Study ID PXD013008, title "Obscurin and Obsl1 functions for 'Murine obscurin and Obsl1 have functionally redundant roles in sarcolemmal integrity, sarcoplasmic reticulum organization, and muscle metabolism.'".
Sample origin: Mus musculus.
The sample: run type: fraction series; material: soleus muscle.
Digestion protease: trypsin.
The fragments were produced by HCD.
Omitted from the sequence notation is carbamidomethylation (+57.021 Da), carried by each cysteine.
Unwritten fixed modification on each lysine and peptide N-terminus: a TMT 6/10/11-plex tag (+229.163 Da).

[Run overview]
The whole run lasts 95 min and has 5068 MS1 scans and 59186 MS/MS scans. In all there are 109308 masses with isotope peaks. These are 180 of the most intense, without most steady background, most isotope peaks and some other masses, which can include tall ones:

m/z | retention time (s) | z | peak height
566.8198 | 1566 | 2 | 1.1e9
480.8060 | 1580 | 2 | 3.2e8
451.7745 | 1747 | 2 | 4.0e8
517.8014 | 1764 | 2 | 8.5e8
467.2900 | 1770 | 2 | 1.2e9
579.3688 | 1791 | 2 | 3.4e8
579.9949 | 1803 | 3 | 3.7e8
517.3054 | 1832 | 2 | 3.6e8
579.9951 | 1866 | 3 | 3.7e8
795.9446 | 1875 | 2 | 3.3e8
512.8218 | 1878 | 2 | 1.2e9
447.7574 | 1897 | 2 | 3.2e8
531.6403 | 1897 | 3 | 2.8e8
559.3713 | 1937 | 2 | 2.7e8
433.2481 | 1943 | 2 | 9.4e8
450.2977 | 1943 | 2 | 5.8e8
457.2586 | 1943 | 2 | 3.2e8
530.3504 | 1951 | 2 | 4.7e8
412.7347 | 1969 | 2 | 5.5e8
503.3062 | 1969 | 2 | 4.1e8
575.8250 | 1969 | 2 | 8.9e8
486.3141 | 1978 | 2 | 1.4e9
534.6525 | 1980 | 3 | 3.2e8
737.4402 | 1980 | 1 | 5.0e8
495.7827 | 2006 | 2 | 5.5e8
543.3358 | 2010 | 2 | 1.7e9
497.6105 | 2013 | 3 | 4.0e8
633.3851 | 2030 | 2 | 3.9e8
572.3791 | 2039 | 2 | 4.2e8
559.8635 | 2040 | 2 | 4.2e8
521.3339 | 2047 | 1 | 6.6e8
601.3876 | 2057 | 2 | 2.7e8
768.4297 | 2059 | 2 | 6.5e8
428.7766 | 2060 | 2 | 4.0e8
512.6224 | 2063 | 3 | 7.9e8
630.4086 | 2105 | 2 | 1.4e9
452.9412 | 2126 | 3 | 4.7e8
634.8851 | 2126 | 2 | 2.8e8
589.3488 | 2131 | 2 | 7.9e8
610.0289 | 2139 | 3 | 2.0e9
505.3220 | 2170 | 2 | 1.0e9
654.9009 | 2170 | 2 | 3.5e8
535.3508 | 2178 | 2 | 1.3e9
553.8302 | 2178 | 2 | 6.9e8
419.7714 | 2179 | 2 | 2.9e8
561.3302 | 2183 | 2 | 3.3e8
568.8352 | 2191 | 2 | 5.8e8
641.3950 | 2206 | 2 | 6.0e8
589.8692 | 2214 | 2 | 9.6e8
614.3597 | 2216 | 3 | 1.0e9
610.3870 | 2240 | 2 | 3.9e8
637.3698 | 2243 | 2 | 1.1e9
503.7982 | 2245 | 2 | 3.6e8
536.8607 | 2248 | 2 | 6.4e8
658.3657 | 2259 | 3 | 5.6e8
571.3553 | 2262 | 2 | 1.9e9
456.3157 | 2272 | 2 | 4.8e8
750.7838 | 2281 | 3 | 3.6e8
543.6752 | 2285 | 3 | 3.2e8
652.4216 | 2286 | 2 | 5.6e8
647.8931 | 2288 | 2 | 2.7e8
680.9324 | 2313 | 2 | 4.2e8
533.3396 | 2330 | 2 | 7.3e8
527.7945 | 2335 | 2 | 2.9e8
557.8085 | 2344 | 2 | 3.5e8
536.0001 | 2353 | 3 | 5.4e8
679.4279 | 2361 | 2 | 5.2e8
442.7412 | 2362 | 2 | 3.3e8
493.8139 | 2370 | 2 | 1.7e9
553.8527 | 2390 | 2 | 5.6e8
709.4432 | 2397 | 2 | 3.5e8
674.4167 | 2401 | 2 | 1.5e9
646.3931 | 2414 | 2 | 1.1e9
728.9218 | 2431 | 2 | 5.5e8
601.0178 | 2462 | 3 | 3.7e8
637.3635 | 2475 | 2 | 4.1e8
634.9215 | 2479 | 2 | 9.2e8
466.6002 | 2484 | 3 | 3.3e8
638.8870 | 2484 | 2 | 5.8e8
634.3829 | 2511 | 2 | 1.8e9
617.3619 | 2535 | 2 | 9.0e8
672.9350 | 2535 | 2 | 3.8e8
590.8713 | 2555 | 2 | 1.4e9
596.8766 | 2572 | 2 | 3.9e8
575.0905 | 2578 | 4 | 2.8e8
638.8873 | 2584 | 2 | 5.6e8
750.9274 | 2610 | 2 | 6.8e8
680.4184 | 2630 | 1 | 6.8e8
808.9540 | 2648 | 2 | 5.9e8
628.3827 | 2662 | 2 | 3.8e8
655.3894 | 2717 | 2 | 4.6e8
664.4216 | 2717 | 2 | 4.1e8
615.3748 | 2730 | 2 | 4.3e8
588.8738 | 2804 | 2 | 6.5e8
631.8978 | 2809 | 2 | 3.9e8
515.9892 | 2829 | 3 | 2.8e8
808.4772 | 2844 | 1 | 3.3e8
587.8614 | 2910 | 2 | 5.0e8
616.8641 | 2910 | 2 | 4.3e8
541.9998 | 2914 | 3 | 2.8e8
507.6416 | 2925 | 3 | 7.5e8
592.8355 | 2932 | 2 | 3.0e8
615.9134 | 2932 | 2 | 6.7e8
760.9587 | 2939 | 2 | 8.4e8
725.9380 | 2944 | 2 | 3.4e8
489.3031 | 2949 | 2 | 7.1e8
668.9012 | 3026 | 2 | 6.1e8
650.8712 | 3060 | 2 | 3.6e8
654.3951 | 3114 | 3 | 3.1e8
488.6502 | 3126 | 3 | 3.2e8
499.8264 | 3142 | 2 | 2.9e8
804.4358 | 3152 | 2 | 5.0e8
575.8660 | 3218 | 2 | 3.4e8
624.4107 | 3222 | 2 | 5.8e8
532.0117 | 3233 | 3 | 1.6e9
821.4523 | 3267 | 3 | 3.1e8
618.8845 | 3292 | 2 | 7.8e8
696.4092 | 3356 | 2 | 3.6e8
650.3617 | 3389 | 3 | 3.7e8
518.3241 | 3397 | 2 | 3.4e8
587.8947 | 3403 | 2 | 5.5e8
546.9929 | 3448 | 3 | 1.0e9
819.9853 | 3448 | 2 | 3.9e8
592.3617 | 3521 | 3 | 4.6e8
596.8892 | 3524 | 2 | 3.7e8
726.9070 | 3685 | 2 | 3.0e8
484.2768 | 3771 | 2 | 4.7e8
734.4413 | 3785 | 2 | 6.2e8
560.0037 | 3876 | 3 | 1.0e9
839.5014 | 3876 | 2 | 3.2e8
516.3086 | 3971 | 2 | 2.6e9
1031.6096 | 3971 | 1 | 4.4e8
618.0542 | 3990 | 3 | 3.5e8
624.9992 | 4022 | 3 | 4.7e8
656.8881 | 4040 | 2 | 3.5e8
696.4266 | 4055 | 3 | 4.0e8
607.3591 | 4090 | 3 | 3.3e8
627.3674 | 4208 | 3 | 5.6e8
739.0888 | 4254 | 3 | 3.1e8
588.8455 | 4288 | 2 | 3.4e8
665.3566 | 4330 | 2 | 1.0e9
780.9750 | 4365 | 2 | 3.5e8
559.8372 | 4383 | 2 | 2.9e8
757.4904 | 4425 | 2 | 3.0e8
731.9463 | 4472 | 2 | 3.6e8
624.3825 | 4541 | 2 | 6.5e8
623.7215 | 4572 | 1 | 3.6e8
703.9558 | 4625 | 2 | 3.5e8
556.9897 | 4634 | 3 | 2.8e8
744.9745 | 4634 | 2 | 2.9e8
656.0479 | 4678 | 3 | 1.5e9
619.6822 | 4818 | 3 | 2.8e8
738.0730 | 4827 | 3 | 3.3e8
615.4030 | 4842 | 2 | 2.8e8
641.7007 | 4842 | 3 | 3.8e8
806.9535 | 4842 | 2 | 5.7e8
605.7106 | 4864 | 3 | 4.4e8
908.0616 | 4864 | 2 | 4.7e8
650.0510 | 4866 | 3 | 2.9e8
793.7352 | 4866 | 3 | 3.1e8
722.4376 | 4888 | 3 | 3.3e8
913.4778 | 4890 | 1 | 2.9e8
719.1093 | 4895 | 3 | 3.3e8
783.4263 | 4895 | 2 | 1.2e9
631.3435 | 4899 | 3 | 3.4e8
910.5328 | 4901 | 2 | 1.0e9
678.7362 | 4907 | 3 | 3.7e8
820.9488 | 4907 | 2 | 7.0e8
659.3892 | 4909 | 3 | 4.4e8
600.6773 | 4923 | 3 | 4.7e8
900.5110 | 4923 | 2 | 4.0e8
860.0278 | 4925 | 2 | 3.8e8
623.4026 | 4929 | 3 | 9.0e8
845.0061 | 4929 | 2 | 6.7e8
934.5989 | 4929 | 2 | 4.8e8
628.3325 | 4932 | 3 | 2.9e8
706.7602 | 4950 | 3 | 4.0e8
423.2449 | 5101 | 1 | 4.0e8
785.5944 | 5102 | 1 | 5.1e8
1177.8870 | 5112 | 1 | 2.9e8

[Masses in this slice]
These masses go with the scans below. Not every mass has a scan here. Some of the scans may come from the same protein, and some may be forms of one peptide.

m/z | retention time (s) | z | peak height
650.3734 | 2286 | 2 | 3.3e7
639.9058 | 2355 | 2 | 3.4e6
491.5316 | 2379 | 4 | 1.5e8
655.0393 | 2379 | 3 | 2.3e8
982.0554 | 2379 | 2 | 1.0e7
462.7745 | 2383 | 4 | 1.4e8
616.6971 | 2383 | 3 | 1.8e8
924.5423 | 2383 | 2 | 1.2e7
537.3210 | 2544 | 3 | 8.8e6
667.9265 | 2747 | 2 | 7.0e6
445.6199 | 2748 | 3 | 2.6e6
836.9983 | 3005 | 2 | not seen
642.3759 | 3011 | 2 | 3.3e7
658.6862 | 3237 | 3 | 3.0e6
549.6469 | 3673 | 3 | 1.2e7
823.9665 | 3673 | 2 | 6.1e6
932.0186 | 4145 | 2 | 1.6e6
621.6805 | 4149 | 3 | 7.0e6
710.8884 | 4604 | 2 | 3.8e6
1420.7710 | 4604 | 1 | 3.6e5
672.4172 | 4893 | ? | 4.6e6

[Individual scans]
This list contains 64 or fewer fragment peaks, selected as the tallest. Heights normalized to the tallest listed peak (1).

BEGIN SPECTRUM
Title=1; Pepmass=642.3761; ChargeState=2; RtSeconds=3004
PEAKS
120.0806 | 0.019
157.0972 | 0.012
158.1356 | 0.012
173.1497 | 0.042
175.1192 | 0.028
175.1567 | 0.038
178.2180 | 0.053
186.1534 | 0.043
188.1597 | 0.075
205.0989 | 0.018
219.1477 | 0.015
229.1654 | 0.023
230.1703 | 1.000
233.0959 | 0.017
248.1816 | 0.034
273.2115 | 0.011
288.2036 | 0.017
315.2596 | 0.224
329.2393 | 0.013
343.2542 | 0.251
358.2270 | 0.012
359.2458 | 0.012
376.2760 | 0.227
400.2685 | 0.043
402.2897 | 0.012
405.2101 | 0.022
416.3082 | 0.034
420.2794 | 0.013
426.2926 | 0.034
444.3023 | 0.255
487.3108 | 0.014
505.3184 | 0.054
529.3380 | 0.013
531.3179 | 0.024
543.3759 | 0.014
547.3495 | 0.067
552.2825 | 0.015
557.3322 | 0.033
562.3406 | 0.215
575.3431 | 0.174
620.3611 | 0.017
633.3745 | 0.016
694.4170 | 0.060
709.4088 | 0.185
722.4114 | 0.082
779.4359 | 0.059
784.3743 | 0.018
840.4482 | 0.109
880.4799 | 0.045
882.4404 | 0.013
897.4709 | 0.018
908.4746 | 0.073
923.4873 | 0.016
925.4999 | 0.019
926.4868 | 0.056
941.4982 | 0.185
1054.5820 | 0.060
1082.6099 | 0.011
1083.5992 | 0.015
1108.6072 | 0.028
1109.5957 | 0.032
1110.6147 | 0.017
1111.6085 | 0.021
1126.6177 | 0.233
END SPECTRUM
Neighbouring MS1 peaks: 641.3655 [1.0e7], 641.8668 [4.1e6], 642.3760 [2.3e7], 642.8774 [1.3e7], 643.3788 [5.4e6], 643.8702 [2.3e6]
Peak labels:
376.2760 → y1
505.3184 → y2
562.3406 → y3
709.4088 → y4
840.4482 → y5
941.4982 → y6
343.2542 → b1
444.3023 → b2
575.3431 → b3
722.4114 → b4
779.4359 → b5
908.4746 → b6
359.2458 → y1-NH3
487.3108 → y2-H2O
923.4873 → y6-H2O
426.2926 → b2-H2O
557.3322 → b3-H2O
315.2596 → a1
416.3082 → a2
547.3495 → a3
694.4170 → a4
880.4799 → a6
633.3745 → prec-H2O^2
205.0989 → internal FG
233.0959 → internal TM
120.0806 → immonium F
230.1703 → whole tag
Possible peptides:
1. LTMFGEK 99%

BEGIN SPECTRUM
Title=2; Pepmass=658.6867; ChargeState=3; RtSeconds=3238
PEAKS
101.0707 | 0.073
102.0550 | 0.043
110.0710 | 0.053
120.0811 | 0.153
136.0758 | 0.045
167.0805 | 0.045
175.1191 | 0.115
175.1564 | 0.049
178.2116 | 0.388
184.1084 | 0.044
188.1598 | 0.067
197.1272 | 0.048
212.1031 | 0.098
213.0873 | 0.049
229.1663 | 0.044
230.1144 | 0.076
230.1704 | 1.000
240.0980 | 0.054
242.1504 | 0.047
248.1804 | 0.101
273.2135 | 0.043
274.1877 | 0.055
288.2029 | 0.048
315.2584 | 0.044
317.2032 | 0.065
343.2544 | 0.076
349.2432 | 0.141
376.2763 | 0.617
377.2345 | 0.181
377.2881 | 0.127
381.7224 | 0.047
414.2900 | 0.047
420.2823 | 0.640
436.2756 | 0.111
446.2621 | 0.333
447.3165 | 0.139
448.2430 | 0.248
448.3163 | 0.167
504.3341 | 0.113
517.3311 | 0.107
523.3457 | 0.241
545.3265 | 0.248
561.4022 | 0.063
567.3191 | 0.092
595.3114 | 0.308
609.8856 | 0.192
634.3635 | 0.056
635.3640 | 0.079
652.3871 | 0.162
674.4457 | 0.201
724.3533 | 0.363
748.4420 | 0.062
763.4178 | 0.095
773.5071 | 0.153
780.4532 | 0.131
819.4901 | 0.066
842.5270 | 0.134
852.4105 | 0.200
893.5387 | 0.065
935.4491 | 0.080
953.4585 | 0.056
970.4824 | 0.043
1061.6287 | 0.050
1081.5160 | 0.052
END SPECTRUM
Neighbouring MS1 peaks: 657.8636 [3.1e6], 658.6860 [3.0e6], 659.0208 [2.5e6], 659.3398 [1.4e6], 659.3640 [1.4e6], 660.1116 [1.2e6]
Peak labels:
376.2763 → y1
523.3457 → y2
652.3871 → y3
780.4532 → y4
893.5387 → y5
317.2032 → b1
448.2430 → b2
595.3114 → b3
724.3533 → b4
852.4105 → b5
953.4585 → b6
1081.5160 → b7
635.3640 → y3-NH3
763.4178 → y4-NH3
381.7224 → y4-H2O^2
935.4491 → b6-H2O
567.3191 → a3
101.0707 → immonium Q
102.0550 → immonium E
120.0811 → immonium F
230.1704 → whole tag
Possible peptides:
1. SMFEQTQIQEFK 99%

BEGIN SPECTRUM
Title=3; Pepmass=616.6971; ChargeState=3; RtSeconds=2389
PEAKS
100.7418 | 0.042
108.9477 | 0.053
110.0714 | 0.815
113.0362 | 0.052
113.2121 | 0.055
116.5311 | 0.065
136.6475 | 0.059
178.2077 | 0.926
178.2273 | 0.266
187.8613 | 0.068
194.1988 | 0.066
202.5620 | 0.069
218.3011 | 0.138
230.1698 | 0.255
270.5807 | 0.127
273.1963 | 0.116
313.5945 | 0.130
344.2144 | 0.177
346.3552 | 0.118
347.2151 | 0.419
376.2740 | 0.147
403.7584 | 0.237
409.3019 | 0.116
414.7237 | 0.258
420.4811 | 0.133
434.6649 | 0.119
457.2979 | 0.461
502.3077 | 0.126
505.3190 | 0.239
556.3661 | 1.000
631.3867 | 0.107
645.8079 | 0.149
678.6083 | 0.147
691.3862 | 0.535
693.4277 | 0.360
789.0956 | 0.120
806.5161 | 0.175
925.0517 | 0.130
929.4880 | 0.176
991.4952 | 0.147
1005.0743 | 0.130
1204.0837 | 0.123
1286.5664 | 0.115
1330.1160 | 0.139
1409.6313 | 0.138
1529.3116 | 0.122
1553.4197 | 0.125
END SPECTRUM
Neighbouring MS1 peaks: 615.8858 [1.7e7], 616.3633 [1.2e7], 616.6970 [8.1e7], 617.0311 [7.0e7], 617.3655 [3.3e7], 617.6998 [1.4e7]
Peak labels:
376.2740 → y1
505.3190 → y2
691.3862 → y4
414.7237 → y5^2
929.4880 → y6
344.2144 → b1
457.2979 → b2
556.3661 → b3
693.4277 → b4
347.2151 → b4^2
806.5161 → b5
403.7584 → b5^2
502.3077 → b7-NH3^2
110.0714 → immonium H
230.1698 → whole tag
Possible peptides:
1. NLVHIITHGEEK 99%

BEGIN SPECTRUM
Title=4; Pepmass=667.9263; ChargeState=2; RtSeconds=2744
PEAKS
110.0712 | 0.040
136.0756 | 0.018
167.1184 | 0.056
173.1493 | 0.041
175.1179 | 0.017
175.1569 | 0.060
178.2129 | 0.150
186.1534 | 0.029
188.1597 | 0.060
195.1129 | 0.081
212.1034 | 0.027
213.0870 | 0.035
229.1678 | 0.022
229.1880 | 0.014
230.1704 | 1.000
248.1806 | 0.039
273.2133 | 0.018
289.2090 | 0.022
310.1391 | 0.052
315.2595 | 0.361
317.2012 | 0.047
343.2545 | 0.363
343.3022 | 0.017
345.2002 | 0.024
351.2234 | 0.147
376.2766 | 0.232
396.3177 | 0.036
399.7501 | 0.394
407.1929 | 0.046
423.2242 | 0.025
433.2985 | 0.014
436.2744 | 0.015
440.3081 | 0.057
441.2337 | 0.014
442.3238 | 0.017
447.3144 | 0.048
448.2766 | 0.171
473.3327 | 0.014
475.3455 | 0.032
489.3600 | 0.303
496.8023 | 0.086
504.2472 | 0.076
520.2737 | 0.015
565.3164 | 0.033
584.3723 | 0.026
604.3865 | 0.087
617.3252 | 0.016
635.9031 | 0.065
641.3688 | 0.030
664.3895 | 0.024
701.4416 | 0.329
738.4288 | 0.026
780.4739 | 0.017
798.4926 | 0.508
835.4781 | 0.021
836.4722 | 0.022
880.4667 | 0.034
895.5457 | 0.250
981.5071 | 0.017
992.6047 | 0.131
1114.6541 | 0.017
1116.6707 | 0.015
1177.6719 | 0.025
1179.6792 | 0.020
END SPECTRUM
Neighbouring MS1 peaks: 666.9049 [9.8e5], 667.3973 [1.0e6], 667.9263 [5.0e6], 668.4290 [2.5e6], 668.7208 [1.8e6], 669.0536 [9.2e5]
Peak labels:
376.2766 → y1
489.3600 → y2
604.3865 → y3
701.4416 → y4
351.2234 → y4^2
798.4926 → y5
399.7501 → y5^2
895.5457 → y6
448.2766 → y6^2
992.6047 → y7
496.8023 → y7^2
343.2545 → b1
440.3081 → b2
315.2595 → a1
167.1184 → internal PP-CO
195.1129 → internal PP
213.0870 → internal PD
310.1391 → internal PPD
407.1929 → internal PPPD
423.2242 → internal PPDI
504.2472 → internal PPPPD
520.2737 → internal PPPDI
617.3252 → internal PPPPDI
230.1704 → whole tag
Possible peptides:
1. LPPPPDIK 95%

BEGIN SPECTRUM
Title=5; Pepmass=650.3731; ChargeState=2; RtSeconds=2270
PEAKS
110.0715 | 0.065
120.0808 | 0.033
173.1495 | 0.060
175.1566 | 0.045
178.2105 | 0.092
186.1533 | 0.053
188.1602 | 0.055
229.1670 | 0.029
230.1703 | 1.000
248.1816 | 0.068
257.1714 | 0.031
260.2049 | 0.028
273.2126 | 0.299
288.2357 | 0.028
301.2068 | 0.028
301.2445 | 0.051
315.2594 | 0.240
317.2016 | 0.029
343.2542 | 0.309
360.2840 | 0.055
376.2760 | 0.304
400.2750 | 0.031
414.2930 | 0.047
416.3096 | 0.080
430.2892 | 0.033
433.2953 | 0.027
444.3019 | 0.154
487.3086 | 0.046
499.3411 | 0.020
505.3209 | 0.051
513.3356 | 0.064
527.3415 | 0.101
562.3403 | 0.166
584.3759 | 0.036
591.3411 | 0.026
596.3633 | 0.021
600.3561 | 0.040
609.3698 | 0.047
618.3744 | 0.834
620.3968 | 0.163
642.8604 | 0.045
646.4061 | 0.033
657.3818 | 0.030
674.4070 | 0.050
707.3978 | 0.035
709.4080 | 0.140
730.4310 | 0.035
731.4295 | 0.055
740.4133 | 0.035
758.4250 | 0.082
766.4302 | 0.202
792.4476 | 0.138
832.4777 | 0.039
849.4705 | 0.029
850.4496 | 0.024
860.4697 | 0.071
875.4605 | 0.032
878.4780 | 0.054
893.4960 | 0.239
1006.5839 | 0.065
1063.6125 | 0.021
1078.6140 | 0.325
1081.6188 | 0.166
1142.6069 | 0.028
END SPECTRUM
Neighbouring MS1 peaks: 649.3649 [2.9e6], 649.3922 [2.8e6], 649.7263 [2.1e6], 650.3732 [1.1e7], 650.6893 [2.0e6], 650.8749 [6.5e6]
Against scan 1, the neutral mass is about 15.99 Da heavier. The peaks in common include that scan's b1, b2, y1, y2, y3 and y4. Moved by the same mass: scan 1's b3 to 591.3411.
Peak labels:
376.2760 → y1
505.3209 → y2
562.3403 → y3
709.4080 → y4
343.2542 → b1
444.3019 → b2
591.3411 → b3
487.3086 → y2-H2O
792.4476 → y5-CH4SO
893.4960 → y6-CH4SO
527.3415 → b3-CH4SO
674.4070 → b4-CH4SO
731.4295 → b5-CH4SO
860.4697 → b6-CH4SO
315.2594 → a1
416.3096 → a2
618.3744 → prec-CH4SO^2
120.0808 → immonium F
230.1703 → whole tag
Possible peptides:
1. LTM[Oxidation]FGEK 99%

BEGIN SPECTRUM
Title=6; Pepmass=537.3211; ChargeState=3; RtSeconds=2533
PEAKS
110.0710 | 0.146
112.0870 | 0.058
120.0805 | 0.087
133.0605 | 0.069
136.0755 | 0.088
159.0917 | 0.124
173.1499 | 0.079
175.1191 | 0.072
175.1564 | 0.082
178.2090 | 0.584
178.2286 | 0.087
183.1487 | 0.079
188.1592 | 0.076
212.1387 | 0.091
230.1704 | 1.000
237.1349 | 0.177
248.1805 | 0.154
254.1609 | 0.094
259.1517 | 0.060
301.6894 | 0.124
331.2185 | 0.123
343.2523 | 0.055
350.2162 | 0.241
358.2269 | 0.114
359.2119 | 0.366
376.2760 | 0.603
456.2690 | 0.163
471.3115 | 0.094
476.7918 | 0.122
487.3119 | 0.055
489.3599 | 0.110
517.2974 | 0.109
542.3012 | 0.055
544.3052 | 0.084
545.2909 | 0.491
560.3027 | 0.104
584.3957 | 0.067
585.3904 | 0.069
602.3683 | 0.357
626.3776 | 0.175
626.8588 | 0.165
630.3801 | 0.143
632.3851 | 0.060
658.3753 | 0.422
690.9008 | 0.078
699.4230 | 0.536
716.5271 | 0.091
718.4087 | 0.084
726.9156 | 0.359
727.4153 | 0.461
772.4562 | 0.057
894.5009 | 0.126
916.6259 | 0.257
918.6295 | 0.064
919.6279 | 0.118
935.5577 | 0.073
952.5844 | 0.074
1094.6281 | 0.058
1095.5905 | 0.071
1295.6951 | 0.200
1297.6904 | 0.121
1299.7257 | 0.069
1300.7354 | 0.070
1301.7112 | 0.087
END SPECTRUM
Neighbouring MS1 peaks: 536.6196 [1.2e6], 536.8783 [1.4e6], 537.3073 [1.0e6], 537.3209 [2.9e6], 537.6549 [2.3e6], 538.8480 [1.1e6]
Peak labels:
376.2760 → y1
602.3683 → y3
301.6894 → y3^2
699.4230 → y4
350.2162 → y4^2
952.5844 → y6
476.7918 → y6^2
626.3776 → y8^2
359.2119 → b1
545.2909 → b2
658.3753 → b3
456.2690 → b5^2
487.3119 → y2-H2O
935.5577 → y6-NH3
894.5009 → b5-NH3
331.2185 → a1
517.2974 → a2
630.3801 → a3
254.1609 → internal PR
112.0870 → immonium R-NH3
159.0917 → immonium W
230.1704 → whole tag
Possible peptides:
1. EWIPRPPEK 99%

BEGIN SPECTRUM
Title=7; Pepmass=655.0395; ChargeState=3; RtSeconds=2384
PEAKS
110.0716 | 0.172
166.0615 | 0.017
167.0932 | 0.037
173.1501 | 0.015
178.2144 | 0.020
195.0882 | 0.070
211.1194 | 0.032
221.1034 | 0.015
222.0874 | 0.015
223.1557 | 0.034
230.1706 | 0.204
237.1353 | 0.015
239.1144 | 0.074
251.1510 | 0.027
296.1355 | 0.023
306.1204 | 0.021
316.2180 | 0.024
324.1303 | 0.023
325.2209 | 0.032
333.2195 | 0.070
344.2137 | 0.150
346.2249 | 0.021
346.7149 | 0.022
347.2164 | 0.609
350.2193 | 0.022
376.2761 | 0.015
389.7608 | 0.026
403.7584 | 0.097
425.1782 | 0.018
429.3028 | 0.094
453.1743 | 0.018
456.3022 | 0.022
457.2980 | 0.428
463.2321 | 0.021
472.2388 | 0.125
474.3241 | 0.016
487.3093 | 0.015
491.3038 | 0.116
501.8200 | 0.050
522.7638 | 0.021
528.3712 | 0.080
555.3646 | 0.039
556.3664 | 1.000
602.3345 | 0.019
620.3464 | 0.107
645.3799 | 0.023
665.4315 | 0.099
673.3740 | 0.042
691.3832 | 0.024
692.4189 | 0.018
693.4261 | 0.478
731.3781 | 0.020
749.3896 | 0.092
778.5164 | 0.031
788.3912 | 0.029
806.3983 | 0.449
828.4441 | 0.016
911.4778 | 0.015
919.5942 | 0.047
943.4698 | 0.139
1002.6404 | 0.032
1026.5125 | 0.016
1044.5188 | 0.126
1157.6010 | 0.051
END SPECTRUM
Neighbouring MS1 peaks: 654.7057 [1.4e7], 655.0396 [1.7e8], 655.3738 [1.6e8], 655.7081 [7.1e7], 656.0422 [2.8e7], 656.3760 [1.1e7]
Compared with scan 3, the neutral mass is about 115.03 Da heavier. Recurring here: scan 3's b1, b2, b3, b4, b4^2 and b5^2. Moved by the same mass, divided by the ion's charge: that scan's y1 to 491.3038 (y2 here), y2 to 620.3464 (y3 here), y5^2 to 472.2388 (y6^2 here), y6 to 1044.5188 (y7 here).
Peak labels:
491.3038 → y2
620.3464 → y3
749.3896 → y4
943.4698 → y6
472.2388 → y6^2
1044.5188 → y7
522.7638 → y7^2
1157.6010 → y8
344.2137 → b1
457.2980 → b2
556.3664 → b3
693.4261 → b4
347.2164 → b4^2
403.7584 → b5^2
919.5942 → b6
602.3345 → y3-H2O
731.3781 → y4-H2O
463.2321 → y6-H2O^2
1026.5125 → y7-H2O
1002.6404 → b7-H2O
501.8200 → b7-H2O^2
316.2180 → a1
429.3028 → a2
528.3712 → a3
665.4315 → a4
167.0932 → internal HG-CO
195.0882 → internal HG
211.1194 → internal TH-CO
221.1034 → internal TH-H2O
223.1557 → internal HI-CO
237.1353 → internal VH
239.1144 → internal TH
251.1510 → internal HI
296.1355 → internal THG
306.1204 → internal HGE-H2O
324.1303 → internal HGE
350.2193 → internal LVH
425.1782 → internal THGE
453.1743 → internal HGEE
487.3093 → internal EK
673.3740 → internal GEEK
110.0716 → immonium H
230.1706 → whole tag
Possible peptides:
1. NLVHIITHGEEKD 99%

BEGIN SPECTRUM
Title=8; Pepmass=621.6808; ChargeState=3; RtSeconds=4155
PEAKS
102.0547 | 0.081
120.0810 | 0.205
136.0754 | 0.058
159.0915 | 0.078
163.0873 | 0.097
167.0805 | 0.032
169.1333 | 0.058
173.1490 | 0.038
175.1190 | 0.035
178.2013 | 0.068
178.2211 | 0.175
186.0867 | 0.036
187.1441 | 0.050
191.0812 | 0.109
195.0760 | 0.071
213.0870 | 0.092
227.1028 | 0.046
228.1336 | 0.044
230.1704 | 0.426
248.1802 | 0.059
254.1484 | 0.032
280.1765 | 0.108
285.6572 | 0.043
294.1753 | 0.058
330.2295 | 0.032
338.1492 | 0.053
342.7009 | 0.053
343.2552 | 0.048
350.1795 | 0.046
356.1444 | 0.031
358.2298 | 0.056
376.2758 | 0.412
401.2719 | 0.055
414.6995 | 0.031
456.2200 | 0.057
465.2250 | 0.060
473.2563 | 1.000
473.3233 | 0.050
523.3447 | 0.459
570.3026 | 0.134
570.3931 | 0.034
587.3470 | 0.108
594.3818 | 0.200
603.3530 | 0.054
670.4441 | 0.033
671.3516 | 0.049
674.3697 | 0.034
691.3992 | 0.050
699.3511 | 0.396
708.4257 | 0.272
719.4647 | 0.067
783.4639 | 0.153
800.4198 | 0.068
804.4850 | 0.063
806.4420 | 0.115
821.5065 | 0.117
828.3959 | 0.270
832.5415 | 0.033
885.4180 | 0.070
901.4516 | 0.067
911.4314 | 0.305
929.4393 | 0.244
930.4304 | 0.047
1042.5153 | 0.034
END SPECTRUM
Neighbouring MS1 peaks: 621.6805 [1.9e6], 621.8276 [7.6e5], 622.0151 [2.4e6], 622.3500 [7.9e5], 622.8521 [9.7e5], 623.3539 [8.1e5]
Peak labels:
376.2758 → y1
523.3447 → y2
594.3818 → y3
708.4257 → y4
821.5065 → y5
358.2298 → b2
473.2563 → b3
570.3026 → b4
699.3511 → b5
828.3959 → b6
929.4393 → b7
1042.5153 → b8
691.3992 → y4-NH3
804.4850 → y5-NH3
911.4314 → b7-H2O
330.2295 → a2
671.3516 → a5
901.4516 → a7
186.0867 → internal NA
213.0870 → internal DP
227.1028 → internal PE
228.1336 → internal LN
356.1444 → internal PEE
102.0547 → immonium E
120.0810 → immonium F
230.1704 → whole tag
Possible peptides:
1. GADPEETILNAFK 99%

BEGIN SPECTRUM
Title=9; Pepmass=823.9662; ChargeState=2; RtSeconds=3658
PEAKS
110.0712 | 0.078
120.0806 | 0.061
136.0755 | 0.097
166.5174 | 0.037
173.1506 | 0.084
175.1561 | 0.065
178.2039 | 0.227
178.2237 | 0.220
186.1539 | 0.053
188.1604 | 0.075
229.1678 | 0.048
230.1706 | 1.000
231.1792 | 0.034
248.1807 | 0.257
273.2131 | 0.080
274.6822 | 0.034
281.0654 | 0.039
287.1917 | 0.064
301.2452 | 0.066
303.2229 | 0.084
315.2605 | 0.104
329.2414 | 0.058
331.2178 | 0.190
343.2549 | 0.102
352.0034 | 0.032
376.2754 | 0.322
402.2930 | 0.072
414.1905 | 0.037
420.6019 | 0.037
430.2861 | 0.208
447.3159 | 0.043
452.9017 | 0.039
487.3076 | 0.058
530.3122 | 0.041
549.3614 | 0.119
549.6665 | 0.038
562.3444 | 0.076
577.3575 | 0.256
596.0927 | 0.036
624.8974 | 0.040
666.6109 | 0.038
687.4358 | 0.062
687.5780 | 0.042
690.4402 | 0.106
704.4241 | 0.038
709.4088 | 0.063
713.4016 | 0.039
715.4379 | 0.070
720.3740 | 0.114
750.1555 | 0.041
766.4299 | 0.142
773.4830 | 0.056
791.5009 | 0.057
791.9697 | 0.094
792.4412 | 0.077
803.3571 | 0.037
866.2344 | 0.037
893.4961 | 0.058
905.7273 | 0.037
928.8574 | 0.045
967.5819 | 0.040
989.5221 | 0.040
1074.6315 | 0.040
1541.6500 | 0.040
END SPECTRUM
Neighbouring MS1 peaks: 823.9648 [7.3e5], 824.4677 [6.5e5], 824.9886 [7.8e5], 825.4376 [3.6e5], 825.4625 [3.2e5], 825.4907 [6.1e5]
Relative to scan 5, this peptide measures about 347.19 Da heavier. The peaks in common include scan 5's y1, y3 and y4. Shifted by that mass: that scan's b1 to 690.4402 (b4 here).
Peak labels:
376.2754 → y1
562.3444 → y3
709.4088 → y4
331.2178 → b1
430.2861 → b2
577.3575 → b3
690.4402 → b4
487.3076 → y2-H2O
792.4412 → y5-CH4SO
893.4961 → y6-CH4SO
773.4830 → b5-H2O
303.2229 → a1
402.2930 → a2
549.3614 → a3
791.9697 → prec-CH4SO^2
120.0806 → immonium F
230.1706 → whole tag
Possible peptides:
1. TVFLTM[Oxidation]FGEK 99%

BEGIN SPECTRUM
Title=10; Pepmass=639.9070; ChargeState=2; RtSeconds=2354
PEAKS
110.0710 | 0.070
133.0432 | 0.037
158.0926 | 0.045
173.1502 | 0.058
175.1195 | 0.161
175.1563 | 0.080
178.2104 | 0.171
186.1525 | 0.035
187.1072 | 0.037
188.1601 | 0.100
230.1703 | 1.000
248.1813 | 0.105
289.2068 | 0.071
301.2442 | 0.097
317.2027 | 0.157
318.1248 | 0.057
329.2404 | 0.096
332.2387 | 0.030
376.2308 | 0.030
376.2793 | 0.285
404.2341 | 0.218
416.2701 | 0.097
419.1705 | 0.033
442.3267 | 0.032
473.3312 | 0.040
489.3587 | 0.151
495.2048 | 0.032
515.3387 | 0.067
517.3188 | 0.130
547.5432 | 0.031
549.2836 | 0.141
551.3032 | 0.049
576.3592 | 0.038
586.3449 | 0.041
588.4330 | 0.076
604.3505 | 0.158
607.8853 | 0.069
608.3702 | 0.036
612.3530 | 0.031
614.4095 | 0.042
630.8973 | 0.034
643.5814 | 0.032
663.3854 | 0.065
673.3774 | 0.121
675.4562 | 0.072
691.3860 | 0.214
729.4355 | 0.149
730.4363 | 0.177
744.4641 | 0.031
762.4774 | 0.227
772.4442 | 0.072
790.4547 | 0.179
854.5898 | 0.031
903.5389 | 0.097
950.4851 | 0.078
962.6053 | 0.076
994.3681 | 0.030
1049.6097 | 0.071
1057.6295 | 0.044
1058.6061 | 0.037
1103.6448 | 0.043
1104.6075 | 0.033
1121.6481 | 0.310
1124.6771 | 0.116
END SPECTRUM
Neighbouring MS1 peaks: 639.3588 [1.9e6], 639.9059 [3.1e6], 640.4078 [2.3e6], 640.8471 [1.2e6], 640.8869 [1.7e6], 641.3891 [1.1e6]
Peak labels:
376.2793 → y1
489.3587 → y2
588.4330 → y3
675.4562 → y4
762.4774 → y5
962.6053 → y7
317.2027 → b1
404.2341 → b2
517.3188 → b3
604.3505 → b4
691.3860 → b5
790.4547 → b6
903.5389 → b7
586.3449 → b4-H2O
673.3774 → b5-H2O
772.4442 → b6-H2O
289.2068 → a1
576.3592 → a4
663.3854 → a5
630.8973 → prec-H2O^2
230.1703 → whole tag
Possible peptides:
1. SSISSVLK 99%

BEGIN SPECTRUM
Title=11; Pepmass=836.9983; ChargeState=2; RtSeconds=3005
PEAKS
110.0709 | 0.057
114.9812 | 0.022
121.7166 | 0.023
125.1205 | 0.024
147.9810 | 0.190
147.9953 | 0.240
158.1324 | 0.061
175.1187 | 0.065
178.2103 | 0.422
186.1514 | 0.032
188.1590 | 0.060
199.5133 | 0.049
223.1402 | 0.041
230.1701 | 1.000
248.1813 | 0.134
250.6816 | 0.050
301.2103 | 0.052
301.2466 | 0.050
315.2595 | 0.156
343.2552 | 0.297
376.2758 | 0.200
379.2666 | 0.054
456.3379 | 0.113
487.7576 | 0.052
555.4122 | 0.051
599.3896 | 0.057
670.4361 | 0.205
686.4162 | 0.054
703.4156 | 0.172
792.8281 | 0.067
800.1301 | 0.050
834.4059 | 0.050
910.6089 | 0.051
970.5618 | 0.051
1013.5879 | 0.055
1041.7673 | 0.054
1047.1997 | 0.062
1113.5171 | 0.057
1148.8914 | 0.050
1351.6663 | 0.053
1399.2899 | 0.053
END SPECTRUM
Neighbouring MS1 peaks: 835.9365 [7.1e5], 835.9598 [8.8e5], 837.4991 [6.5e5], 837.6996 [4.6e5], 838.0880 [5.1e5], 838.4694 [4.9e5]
Peak labels:
376.2758 → y1
703.4156 → y4
343.2552 → b1
456.3379 → b2
555.4122 → b3
670.4361 → b4
970.5618 → b7
315.2595 → a1
230.1701 → whole tag
Possible peptides:
1. ILVDVSNPTEK 99%

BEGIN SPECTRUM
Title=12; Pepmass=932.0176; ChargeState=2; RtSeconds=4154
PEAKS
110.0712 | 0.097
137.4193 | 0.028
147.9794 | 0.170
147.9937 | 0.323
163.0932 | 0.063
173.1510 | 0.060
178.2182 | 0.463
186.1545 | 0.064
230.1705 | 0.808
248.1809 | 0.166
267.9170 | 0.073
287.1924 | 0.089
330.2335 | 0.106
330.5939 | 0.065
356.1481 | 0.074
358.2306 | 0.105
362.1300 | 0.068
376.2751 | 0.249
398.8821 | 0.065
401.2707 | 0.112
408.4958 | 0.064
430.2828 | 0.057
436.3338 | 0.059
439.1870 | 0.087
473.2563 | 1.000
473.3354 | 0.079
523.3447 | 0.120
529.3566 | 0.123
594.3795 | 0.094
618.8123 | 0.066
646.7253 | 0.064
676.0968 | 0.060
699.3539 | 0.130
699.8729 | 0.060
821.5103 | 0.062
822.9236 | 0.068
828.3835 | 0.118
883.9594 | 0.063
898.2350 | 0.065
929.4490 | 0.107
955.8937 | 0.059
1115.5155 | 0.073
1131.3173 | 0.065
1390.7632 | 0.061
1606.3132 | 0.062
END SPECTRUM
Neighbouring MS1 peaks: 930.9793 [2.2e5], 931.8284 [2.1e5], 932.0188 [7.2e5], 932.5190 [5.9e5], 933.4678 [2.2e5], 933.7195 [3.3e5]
Same neutral mass as scan 8, in a different charge state and at about the same time. The peaks in common include scan 8's b3, b5, b6, b7, y1, y2, y3 and y5.
Peak labels:
376.2751 → y1
523.3447 → y2
594.3795 → y3
821.5103 → y5
1390.7632 → y10
287.1924 → b1
358.2306 → b2
473.2563 → b3
699.3539 → b5
828.3835 → b6
929.4490 → b7
330.2335 → a2
356.1481 → internal PEE
230.1705 → whole tag
Possible peptides:
1. GADPEETILNAFK 99%

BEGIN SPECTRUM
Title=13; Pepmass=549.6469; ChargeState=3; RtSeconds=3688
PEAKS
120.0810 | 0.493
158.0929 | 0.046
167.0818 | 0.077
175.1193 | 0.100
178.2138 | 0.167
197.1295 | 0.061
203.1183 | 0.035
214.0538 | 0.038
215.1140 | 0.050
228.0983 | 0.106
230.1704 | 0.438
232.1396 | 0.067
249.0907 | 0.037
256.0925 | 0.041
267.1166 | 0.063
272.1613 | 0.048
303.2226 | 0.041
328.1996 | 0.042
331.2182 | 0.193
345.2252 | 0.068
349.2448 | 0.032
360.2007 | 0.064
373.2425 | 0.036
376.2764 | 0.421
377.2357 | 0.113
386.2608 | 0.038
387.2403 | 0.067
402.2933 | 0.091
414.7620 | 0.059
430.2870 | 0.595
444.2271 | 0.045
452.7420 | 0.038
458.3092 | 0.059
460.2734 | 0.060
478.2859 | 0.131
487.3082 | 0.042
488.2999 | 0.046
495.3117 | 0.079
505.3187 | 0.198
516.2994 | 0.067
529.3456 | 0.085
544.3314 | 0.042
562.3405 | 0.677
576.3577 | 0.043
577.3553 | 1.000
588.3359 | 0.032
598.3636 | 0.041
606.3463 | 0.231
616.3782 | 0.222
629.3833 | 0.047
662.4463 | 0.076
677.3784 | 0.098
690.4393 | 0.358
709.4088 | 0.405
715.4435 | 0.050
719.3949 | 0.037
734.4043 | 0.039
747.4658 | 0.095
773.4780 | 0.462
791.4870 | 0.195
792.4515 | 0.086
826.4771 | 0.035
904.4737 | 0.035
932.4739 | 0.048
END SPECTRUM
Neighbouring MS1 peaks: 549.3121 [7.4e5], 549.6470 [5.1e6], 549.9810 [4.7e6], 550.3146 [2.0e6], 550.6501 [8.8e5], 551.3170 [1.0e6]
The same neutral mass as scan 9, at another charge and at about the same time. The peaks in common include that scan's b1, b2, b3, b4, y1, y3 and y4.
Peak labels:
376.2764 → y1
505.3187 → y2
562.3405 → y3
709.4088 → y4
331.2182 → b1
430.2870 → b2
577.3553 → b3
690.4393 → b4
791.4870 → b5
487.3082 → y2-H2O
544.3314 → y3-H2O
792.4515 → y5-CH4SO
773.4780 → b5-H2O
303.2226 → a1
402.2933 → a2
662.4463 → a4
249.0907 → internal TM[Oxidation]
120.0810 → immonium F
230.1704 → whole tag
Possible peptides:
1. TVFLTM[Oxidation]FGEK 99%

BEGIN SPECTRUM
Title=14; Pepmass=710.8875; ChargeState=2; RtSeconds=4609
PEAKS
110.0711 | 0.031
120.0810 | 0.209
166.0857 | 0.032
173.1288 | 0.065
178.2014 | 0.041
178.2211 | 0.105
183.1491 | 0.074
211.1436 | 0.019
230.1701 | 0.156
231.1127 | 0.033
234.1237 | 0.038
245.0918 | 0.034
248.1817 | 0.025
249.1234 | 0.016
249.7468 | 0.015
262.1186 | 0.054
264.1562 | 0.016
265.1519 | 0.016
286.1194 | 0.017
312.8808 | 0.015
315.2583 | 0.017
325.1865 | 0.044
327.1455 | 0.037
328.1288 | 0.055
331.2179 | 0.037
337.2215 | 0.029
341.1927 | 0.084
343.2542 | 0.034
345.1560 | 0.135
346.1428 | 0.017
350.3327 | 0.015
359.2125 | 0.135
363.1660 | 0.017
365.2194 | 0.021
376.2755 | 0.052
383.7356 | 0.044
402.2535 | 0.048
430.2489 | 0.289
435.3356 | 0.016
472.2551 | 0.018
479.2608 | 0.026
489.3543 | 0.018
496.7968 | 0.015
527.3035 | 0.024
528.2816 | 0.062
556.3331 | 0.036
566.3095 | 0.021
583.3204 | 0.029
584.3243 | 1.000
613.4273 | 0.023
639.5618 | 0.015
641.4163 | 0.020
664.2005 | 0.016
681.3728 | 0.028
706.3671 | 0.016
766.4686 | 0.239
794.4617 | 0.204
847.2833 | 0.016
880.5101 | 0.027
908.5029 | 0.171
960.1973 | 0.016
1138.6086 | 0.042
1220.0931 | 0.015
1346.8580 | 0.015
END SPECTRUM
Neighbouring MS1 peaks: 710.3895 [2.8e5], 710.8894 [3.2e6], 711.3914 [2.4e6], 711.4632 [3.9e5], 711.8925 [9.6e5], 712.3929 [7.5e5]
Peak labels:
166.0857 → y1
265.1519 → y2
359.2125 → b1
430.2489 → b2
527.3035 → b3
584.3243 → b4
681.3728 → b5
794.4617 → b6
908.5029 → b7
566.3095 → b4-H2O
1138.6086 → b9-H2O
331.2179 → a1
402.2535 → a2
766.4686 → a6
880.5101 → a7
183.1491 → internal PI-CO
211.1436 → internal PI
231.1127 → internal FT-H2O
234.1237 → internal NF-CO
249.1234 → internal FT
262.1186 → internal NF
325.1865 → internal PIN
345.1560 → internal NFT-H2O
363.1660 → internal NFT
365.2194 → internal PGPI
472.2551 → internal PINF
479.2608 → internal PGPIN
120.0810 → immonium F
230.1701 → whole tag
Possible peptides:
1. EAPGPINFTVF 99%

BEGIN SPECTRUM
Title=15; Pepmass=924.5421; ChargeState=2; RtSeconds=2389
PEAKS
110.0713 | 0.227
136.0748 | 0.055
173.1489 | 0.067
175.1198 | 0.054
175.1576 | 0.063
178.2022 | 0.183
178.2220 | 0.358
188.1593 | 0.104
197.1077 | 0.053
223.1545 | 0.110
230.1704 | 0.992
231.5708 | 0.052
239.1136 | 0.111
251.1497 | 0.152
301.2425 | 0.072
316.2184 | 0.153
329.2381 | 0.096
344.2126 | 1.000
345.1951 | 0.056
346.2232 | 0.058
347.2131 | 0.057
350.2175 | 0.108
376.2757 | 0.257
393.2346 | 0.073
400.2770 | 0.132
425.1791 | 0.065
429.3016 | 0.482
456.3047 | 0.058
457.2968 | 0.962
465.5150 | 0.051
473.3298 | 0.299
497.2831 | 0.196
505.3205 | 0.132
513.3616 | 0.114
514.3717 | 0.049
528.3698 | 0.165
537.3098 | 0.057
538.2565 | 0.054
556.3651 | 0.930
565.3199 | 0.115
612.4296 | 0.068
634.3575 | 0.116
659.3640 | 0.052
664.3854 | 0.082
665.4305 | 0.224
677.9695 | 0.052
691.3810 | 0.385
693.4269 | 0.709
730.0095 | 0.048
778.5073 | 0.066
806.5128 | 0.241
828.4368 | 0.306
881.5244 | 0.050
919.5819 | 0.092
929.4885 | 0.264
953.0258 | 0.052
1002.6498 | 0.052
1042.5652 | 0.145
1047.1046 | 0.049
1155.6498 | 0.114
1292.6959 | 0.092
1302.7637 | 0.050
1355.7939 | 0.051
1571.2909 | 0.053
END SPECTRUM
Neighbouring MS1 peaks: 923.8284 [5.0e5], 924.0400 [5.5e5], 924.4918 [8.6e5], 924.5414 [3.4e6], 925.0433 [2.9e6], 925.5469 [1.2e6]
Same neutral mass as scan 3, in a different charge state and at about the same time. Recurring here: scan 3's b2, b3, b4, b5, y1, y2, y4 and y6.
Peak labels:
376.2757 → y1
505.3205 → y2
634.3575 → y3
691.3810 → y4
828.4368 → y5
929.4885 → y6
1042.5652 → y7
1155.6498 → y8
1292.6959 → y9
344.2126 → b1
457.2968 → b2
556.3651 → b3
693.4269 → b4
806.5128 → b5
919.5819 → b6
316.2184 → a1
429.3016 → a2
528.3698 → a3
665.4305 → a4
778.5073 → a5
223.1545 → internal HI-CO
239.1136 → internal TH
251.1497 → internal HI
350.2175 → internal LVH
425.1791 → internal THGE
110.0713 → immonium H
230.1704 → whole tag
Possible peptides:
1. NLVHIITHGEEK 99%

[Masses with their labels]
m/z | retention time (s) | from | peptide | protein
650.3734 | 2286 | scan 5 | LTM[Oxidation]FGEK | Myl2 (or a close relative)
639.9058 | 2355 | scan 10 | SSISSVLK | Fxr1 (or a close relative)
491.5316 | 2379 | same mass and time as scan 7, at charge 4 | NLVHIITHGEEKD | Myl2
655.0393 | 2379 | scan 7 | NLVHIITHGEEKD | Myl2
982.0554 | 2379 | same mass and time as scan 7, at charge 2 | NLVHIITHGEEKD | Myl2
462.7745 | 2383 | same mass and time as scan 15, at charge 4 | NLVHIITHGEEK | Myl2
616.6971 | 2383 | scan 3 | NLVHIITHGEEK | Myl2
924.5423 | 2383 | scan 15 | NLVHIITHGEEK | Myl2
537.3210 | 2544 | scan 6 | EWIPRPPEK | Pafah1b1
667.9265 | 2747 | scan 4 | LPPPPDIK | Fxr1
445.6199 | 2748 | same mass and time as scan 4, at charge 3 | LPPPPDIK | Fxr1
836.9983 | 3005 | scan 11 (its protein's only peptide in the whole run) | ILVDVSNPTEK | Steap3 (rests on one peptide)
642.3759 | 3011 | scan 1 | LTMFGEK | Myl2 (or a close relative)
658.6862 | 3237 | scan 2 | SMFEQTQIQEFK | Myl2
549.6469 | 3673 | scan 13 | TVFLTM[Oxidation]FGEK | Myl2 (or a close relative)
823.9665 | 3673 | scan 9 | TVFLTM[Oxidation]FGEK | Myl2 (or a close relative)
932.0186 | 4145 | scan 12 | GADPEETILNAFK | Myl2
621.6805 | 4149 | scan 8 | GADPEETILNAFK | Myl2
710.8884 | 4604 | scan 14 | EAPGPINFTVF | Myl2 (or a close relative)
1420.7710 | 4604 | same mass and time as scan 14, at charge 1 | EAPGPINFTVF | Myl2 (or a close relative)
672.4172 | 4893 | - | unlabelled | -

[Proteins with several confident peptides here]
- Scans 1, 2, 3, 5, 7, 8, 9, 12, 13, 14 and 15: 7 peptides of Myosin regulatory light chain 2, ventricular/cardiac muscle isoform (Myl2, P51667). These scans cover residues 19-30, 72-89, 92-104 and 154-166 of its 166 residues. 3 of the peptides could also come from a close relative.
- Scans 4 and 10: 2 peptides of RNA-binding protein FXR1 (Fxr1, Q61584). These scans cover residues 49-56 and 492-499 of its 677 residues. 1 of the peptides could also come from a close relative.